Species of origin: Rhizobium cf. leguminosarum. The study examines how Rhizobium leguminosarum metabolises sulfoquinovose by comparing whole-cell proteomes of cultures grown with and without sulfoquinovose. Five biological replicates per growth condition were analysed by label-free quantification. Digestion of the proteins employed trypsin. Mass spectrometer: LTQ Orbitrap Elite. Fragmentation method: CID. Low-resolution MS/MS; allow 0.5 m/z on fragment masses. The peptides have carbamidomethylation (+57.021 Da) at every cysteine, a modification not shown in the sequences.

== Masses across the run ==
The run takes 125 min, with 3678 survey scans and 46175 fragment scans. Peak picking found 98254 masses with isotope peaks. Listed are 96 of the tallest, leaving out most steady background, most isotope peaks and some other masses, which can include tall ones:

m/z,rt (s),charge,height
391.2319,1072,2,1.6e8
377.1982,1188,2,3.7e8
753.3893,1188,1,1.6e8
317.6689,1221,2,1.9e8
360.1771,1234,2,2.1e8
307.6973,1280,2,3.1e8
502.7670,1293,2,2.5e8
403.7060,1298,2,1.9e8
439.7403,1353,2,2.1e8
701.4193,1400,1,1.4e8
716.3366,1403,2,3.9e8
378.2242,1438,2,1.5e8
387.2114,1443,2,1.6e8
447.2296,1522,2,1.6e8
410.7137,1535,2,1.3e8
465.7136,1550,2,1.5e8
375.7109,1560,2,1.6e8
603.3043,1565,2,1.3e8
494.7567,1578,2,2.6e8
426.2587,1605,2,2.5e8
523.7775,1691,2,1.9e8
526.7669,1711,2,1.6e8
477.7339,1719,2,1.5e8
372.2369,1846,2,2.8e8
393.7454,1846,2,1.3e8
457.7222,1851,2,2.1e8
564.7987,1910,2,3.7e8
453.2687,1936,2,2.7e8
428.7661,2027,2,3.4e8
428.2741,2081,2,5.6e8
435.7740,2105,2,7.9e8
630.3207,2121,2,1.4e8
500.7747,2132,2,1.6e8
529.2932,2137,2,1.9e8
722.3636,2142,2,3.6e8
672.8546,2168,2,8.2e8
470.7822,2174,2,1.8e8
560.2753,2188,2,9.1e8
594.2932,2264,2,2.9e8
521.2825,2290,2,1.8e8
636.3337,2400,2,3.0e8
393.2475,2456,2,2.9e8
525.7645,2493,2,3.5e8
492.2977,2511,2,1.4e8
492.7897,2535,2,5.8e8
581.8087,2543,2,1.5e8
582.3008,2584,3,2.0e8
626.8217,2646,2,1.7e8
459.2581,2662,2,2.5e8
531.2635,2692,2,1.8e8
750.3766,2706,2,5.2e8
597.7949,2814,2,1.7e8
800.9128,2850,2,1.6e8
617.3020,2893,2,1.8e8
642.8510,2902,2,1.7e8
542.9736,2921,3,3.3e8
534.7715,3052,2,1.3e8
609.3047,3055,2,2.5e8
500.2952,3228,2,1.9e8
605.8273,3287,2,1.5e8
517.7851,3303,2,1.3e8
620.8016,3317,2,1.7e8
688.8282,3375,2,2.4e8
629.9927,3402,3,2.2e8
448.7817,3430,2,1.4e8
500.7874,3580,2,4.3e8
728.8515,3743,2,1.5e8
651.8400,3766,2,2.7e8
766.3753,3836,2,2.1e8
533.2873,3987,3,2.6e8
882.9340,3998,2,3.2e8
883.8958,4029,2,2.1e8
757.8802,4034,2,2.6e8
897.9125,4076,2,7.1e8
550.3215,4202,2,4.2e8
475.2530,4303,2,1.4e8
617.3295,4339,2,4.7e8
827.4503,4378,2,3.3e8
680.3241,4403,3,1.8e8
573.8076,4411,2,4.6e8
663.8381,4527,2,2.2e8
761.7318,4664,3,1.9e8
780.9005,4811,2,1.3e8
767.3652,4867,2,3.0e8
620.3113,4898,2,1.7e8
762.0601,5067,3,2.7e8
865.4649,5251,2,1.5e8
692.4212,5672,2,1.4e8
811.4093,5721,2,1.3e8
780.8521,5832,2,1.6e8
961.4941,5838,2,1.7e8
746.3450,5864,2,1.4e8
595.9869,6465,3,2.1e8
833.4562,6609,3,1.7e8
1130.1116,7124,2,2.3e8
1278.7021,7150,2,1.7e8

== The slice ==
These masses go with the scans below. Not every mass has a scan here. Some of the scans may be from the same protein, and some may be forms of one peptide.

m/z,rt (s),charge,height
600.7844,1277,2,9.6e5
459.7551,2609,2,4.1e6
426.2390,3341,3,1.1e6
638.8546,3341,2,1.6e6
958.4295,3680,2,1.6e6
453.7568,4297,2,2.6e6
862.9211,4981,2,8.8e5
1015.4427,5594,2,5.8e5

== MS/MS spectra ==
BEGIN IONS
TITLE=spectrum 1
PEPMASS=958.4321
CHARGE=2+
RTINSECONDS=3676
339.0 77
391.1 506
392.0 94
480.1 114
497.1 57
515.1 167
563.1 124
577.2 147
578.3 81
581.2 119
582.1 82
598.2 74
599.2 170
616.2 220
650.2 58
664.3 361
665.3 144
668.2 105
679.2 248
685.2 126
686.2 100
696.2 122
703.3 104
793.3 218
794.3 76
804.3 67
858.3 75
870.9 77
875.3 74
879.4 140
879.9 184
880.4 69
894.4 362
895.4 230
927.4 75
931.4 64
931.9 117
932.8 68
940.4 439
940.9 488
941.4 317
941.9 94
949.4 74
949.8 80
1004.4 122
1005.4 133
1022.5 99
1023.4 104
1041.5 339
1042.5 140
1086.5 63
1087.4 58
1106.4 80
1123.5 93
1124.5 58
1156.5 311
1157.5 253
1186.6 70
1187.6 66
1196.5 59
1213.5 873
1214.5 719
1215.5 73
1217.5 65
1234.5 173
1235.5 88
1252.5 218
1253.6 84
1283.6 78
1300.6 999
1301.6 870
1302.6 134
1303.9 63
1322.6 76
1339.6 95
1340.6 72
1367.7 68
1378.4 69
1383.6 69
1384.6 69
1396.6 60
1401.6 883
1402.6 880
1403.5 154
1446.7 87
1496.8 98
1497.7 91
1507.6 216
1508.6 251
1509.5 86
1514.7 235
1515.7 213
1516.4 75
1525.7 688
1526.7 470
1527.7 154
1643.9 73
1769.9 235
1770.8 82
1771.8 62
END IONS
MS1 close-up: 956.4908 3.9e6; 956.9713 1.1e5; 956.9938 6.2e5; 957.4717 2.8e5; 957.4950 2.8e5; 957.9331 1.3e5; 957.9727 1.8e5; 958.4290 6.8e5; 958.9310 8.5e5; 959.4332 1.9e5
Interpreted peaks: 391.1 is y3, 577.2 is y5, 664.3 is y6, 793.3 is y7, 894.4 is y8, 1041.5 is y9, 1156.5 is y10, 1213.5 is y11, 1300.6 is y12, 1401.6 is y13, 1514.7 is y14, 1643.9 is y15, 879.9 is y16^2, 616.2 is b6, 703.3 is b7, 875.3 is b9, 1022.5 is b10, 1123.5 is b11, 1252.5 is b12, 1339.6 is b13, 1396.6 is b14, 1525.7 is b15, 1769.9 is b17, 1196.5 is y11-NH3, 1283.6 is y12-NH3, 1383.6 is y13-H2O, 1496.8 is y14-H2O, 598.2 is b6-H2O, 599.2 is b6-NH3, 858.3 is b9-NH3, 1004.4 is b10-H2O, 1005.4 is b10-NH3, 1106.4 is b11-NH3, 1234.5 is b12-H2O, 1322.6 is b13-NH3, 1378.4 is b14-H2O, 1507.6 is b15-H2O, 1508.6 is b15-NH3, 949.4 is parent-H2O^2, 392.0 is y3 M+1, 665.3 is y6 M+1, 794.3 is y7 M+1, 895.4 is y8 M+1, 1042.5 is y9 M+1, 1124.5 is b11 M+1, 1157.5 is y10 M+1, 1214.5 is y11 M+1, 1253.6 is b12 M+1, 1301.6 is y12 M+1, 1340.6 is b13 M+1, 1402.6 is y13 M+1, 1509.5 is b15-NH3 M+1, 1515.7 is y14 M+1, 1526.7 is b15 M+1, 1770.8 is b17 M+1
Likeliest peptide: SANELTSGDFTESGEPFK
Reliability: 99%
From: Pyridoxine/pyridoxamine 5'-phosphate oxidase (pdxH, A0A8G2J0Z8, Rhizobium leguminosarum)

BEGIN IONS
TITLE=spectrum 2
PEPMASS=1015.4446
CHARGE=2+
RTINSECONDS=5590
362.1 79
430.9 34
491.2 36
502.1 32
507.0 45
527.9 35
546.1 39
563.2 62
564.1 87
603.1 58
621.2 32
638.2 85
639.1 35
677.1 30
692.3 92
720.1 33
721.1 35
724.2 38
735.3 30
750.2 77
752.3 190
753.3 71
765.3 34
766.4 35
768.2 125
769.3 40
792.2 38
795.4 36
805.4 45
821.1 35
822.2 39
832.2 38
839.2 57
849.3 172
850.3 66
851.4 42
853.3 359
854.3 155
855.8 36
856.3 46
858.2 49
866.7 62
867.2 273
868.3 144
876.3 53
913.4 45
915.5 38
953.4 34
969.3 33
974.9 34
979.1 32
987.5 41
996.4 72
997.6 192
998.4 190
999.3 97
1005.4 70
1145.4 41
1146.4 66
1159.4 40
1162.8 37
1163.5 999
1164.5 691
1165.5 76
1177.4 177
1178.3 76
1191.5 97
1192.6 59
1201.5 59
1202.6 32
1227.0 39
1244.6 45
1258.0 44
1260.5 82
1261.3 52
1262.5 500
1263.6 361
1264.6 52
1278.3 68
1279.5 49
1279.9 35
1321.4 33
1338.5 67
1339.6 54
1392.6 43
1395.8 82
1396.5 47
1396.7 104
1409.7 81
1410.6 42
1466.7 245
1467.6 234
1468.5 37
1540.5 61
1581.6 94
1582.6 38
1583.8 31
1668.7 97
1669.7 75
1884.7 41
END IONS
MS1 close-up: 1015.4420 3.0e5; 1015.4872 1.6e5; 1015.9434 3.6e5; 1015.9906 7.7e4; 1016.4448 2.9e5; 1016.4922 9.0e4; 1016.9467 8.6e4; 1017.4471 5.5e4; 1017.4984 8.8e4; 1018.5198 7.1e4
Interpreted peaks: 362.1 is y3, 491.2 is y4, 638.2 is y5, 752.3 is y6, 853.3 is y7, 1163.5 is y9, 1262.5 is y10, 1409.7 is y11, 1466.7 is y12, 1581.6 is y13, 855.8 is y14^2, 913.4 is y15^2, 564.1 is b5, 768.2 is b7, 867.2 is b8, 1177.4 is b10, 1278.3 is b11, 1668.7 is b14, 735.3 is y6-NH3, 1145.4 is y9-H2O, 1146.4 is y9-NH3, 1244.6 is y10-H2O, 546.1 is b5-H2O, 603.1 is b6-H2O, 750.2 is b7-H2O, 849.3 is b8-H2O, 996.4 is b9-H2O, 1159.4 is b10-H2O, 1260.5 is b11-H2O, 639.1 is y5 M+1, 753.3 is y6 M+1, 769.3 is b7 M+1, 850.3 is b8-H2O M+1, 854.3 is y7 M+1, 868.3 is b8 M+1, 1164.5 is y9 M+1, 1178.3 is b10 M+1, 1261.3 is b11-H2O M+1, 1263.6 is y10 M+1, 1279.5 is b11 M+1, 1410.6 is y11 M+1, 1467.6 is y12 M+1, 1582.6 is y13 M+1, 1669.7 is b14 M+1
Likeliest peptide: GFDEDGFVFYTNFESQK
Reliability: 99%
From: a variant or close relative of Pyridoxine/pyridoxamine 5'-phosphate oxidase (pdxH, A0A8G2J0Z8, Rhizobium leguminosarum)

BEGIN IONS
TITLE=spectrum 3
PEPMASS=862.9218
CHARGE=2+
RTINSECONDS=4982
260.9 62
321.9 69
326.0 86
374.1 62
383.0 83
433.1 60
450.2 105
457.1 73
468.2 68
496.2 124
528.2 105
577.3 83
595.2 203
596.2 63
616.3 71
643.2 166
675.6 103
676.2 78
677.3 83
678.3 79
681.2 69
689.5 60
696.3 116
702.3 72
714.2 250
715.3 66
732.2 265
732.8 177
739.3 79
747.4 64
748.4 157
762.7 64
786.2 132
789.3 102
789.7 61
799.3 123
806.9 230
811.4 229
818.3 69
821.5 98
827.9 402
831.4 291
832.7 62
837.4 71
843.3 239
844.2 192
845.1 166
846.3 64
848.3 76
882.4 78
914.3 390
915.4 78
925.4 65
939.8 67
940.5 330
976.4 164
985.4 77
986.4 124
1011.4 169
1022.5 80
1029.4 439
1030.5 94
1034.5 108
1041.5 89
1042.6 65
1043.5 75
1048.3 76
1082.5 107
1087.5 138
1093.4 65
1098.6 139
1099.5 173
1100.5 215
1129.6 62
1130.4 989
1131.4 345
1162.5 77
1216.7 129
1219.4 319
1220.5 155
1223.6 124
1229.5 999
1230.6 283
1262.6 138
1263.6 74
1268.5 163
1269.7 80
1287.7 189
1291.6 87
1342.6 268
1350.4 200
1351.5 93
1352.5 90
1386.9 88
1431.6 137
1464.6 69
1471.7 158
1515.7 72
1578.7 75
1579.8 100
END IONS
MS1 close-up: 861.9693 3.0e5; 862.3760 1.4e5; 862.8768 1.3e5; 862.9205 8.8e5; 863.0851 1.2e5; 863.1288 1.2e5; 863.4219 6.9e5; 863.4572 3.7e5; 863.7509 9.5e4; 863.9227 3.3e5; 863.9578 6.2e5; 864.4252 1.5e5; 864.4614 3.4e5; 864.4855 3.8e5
Interpreted peaks: 457.1 is y3, 528.2 is y4, 643.2 is y5, 714.2 is y6, 843.3 is y7, 914.3 is y8, 1029.4 is y9, 1130.4 is y10, 1229.5 is y11, 1342.6 is y12, 1471.7 is y13, 383.0 is b4, 496.2 is b5, 595.2 is b6, 696.3 is b7, 811.4 is b8, 882.4 is b9, 1011.4 is b10, 1082.5 is b11, 1268.5 is b13, 1431.6 is b14, 1578.7 is b15, 577.3 is b6-H2O, 468.2 is a5, 596.2 is b6 M+1, 715.3 is y6 M+1, 915.4 is y8 M+1, 1030.5 is y9 M+1, 1131.4 is y10 M+1, 1230.6 is y11 M+1, 1269.7 is b13 M+1
Likeliest peptide: GPVEIVTDAEADAYFK
Reliability: 99%
From: Pyridoxine/pyridoxamine 5'-phosphate oxidase (pdxH, A0A8G2J0Z8, Rhizobium leguminosarum)

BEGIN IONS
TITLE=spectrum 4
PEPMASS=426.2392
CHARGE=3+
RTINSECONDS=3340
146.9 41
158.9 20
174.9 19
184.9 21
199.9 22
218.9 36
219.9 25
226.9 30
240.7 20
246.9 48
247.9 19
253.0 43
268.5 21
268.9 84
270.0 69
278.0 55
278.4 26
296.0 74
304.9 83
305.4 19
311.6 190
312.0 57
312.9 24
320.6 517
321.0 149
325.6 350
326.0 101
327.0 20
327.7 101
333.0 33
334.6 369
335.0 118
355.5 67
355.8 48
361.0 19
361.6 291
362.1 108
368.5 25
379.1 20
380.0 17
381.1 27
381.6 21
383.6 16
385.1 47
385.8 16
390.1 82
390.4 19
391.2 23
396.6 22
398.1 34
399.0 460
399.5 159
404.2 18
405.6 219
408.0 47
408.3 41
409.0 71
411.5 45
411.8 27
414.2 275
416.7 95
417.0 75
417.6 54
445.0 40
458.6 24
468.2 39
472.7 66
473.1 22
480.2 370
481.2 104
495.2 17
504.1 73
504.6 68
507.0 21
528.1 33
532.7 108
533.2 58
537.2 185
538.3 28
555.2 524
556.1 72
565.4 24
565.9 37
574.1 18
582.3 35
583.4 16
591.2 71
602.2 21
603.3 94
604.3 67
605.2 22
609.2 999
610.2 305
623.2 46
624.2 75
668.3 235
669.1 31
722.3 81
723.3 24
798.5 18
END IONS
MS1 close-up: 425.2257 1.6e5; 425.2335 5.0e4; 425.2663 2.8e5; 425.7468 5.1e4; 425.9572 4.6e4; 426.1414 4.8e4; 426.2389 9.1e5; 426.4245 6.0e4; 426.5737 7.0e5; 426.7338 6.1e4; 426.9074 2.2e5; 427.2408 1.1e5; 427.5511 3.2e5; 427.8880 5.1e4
Interpreted peaks: 480.2 is y3, 609.2 is y4, 722.3 is y5, 361.6 is y5^2, 405.6 is y6^2, 468.2 is b4, 555.2 is b5, 668.3 is b6, 334.6 is b6^2, 399.0 is b7^2, 537.2 is b5-H2O, 325.6 is b6-H2O^2, 390.1 is b7-H2O^2, 158.9 is W immonium, 481.2 is y3 M+1, 538.3 is b5-H2O M+1, 556.1 is b5 M+1, 610.2 is y4 M+1, 669.1 is b6 M+1, 723.3 is y5 M+1
Likeliest peptide: IRPTSIEFWK
Reliability: 99%
From: Pyridoxine/pyridoxamine 5'-phosphate oxidase (pdxH, A0A8G2J0Z8, Rhizobium leguminosarum)

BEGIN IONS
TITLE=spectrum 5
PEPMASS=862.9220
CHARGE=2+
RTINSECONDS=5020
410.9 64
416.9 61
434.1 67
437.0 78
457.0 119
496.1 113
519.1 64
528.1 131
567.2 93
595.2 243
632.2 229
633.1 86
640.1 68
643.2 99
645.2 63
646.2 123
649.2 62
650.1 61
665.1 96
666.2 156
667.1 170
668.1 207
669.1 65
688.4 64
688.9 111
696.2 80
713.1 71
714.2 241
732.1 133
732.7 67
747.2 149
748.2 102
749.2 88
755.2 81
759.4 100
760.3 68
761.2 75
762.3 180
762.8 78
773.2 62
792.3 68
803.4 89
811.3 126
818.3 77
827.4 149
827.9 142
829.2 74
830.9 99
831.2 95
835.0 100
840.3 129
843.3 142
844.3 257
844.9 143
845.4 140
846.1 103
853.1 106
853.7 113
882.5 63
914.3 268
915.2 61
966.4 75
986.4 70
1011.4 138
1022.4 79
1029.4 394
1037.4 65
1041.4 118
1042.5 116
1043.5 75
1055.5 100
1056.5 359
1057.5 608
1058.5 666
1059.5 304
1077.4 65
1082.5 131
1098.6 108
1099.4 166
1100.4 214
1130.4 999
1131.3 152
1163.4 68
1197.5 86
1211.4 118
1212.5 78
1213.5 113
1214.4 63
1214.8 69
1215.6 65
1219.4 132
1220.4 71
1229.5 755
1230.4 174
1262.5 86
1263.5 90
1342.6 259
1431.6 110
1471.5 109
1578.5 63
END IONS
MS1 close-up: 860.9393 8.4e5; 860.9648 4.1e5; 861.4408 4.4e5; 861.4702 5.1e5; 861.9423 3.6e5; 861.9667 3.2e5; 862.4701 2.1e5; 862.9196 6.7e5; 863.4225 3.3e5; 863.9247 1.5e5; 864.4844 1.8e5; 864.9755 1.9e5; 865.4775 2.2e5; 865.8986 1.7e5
Same precursor as scan 3. The peaks in common include scan 3's y6, y7, y8, y9, y10, y11, y12 and y13.
Interpreted peaks: 457.0 is y3, 528.1 is y4, 643.2 is y5, 714.2 is y6, 843.3 is y7, 914.3 is y8, 1029.4 is y9, 1130.4 is y10, 1229.5 is y11, 1342.6 is y12, 1471.5 is y13, 496.1 is b5, 595.2 is b6, 811.3 is b8, 882.5 is b9, 1011.4 is b10, 1082.5 is b11, 1197.5 is b12, 1431.6 is b14, 1211.4 is y11-H2O, 567.2 is a6, 696.2 is b7 or y6-H2O, 853.7 is parent-H2O^2, 915.2 is y8 M+1, 1131.3 is y10 M+1, 1230.4 is y11 M+1
Likeliest peptide: GPVEIVTDAEADAYFK
Reliability: 99%
From: Pyridoxine/pyridoxamine 5'-phosphate oxidase (pdxH, A0A8G2J0Z8, Rhizobium leguminosarum)

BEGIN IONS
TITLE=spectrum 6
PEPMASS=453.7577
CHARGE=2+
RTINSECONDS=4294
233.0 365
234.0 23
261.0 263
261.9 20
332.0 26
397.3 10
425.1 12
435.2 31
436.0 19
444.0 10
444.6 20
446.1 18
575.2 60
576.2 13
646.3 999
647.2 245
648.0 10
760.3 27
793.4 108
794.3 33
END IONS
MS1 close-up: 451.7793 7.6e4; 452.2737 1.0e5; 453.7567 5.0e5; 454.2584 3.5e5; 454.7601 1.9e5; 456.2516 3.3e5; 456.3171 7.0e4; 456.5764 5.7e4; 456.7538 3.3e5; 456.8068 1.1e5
Interpreted peaks: 575.2 is y4, 646.3 is y5, 793.4 is y6, 261.0 is b2, 332.0 is b3, 760.3 is b6, 233.0 is a2, 576.2 is y4 M+1, 794.3 is y6 M+1
Likeliest peptide: LFAEWLK
Reliability: 99%
From: Pyridoxine/pyridoxamine 5'-phosphate oxidase (pdxH, A0A8G2J0Z8, Rhizobium leguminosarum)

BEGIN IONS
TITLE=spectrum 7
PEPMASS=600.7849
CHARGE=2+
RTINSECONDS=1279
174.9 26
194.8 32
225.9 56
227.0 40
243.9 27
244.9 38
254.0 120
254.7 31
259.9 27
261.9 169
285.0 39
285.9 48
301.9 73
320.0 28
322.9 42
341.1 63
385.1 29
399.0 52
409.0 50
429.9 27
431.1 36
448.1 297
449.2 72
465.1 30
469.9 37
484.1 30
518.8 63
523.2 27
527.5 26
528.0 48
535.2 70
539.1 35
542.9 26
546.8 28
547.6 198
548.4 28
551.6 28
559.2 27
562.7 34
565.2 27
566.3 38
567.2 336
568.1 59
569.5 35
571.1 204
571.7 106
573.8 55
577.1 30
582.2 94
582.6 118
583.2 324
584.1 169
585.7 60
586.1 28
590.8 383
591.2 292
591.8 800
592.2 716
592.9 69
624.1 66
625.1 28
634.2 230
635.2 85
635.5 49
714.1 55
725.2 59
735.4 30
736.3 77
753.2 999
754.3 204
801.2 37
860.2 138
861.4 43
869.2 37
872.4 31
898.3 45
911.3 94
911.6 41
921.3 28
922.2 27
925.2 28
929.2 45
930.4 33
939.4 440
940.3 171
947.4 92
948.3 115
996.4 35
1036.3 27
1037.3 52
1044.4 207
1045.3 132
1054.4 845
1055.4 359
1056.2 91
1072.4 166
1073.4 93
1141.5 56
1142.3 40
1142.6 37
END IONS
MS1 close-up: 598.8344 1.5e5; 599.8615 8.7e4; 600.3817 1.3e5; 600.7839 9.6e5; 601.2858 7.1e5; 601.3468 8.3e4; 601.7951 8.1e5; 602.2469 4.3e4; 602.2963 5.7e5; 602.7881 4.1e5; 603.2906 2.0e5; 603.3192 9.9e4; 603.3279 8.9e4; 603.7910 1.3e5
Interpreted peaks: 261.9 is y2, 448.1 is y3, 577.1 is y4, 634.2 is y5, 860.2 is y7, 947.4 is y8, 1044.4 is y9, 254.0 is b2, 341.1 is b3, 567.2 is b5, 624.1 is b6, 753.2 is b7, 939.4 is b8, 1054.4 is b9, 559.2 is y4-H2O, 736.3 is b7-NH3, 921.3 is b8-H2O, 1036.3 is b9-H2O, 1037.3 is b9-NH3, 911.3 is a8, 591.8 is parent-H2O^2, 449.2 is y3 M+1, 568.1 is b5 M+1, 625.1 is b6 M+1, 635.2 is y5 M+1, 754.3 is b7 M+1, 861.4 is y7 M+1, 940.3 is b8 M+1, 1045.3 is y9 M+1, 1055.4 is b9 M+1
Likeliest peptide: RPSPEGEWDK
Reliability: 99%
From: Pyridoxine/pyridoxamine 5'-phosphate oxidase (pdxH, A0A8G2J0Z8, Rhizobium leguminosarum)

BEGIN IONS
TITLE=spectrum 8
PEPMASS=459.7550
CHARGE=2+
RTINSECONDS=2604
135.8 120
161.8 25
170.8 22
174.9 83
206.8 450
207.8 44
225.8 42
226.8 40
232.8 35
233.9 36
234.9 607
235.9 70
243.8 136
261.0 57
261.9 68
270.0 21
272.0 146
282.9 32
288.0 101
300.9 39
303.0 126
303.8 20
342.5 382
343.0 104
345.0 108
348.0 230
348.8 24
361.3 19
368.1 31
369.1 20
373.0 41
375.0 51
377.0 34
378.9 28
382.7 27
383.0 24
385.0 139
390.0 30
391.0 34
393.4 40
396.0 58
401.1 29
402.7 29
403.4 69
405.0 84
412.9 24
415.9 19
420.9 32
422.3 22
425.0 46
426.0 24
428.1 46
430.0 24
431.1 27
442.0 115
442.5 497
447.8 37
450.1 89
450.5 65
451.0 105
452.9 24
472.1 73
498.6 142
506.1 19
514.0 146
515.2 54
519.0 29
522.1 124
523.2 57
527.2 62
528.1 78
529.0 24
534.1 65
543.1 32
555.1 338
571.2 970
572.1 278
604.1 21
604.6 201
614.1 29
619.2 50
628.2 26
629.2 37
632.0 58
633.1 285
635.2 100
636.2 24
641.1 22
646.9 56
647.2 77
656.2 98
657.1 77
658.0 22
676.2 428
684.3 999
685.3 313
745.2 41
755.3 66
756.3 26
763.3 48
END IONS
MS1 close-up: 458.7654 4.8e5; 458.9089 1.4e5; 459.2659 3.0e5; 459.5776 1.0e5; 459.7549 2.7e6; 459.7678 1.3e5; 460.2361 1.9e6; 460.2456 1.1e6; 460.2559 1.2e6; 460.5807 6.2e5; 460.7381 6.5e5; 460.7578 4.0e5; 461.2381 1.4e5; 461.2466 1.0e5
Interpreted peaks: 174.9 is y1, 272.0 is y2, 385.0 is y3, 514.0 is y4, 571.2 is y5, 684.3 is y6, 342.5 is y6^2, 755.3 is y7, 234.9 is b2, 348.0 is b3, 405.0 is b4, 534.1 is b5, 647.2 is b6, 368.1 is y3-NH3, 629.2 is b6-H2O, 206.8 is a2, 515.2 is y4 M+1, 572.1 is y5 M+1, 685.3 is y6 M+1, 756.3 is y7 M+1
Likeliest peptide: YAIGEIPR
Reliability: 99%
From: Pyridoxine/pyridoxamine 5'-phosphate oxidase (pdxH, A0A8G2J0Z8, Rhizobium leguminosarum)

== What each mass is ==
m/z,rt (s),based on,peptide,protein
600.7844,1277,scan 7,RPSPEGEWDK,pdxH
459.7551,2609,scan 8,YAIGEIPR,pdxH
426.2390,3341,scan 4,IRPTSIEFWK,pdxH
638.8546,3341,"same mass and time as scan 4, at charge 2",IRPTSIEFWK,pdxH
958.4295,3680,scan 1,SANELTSGDFTESGEPFK,pdxH
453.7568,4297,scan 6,LFAEWLK,pdxH
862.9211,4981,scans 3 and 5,GPVEIVTDAEADAYFK,pdxH
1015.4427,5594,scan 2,GFDEDGFVFYTNFESQK,a variant or close relative of pdxH

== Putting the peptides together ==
- Scans 1, 2, 3, 4, 5, 6, 7 and 8: 7 peptides of Pyridoxine/pyridoxamine 5'-phosphate oxidase (pdxH, A0A8G2J0Z8, Rhizobium leguminosarum) or of its close relatives.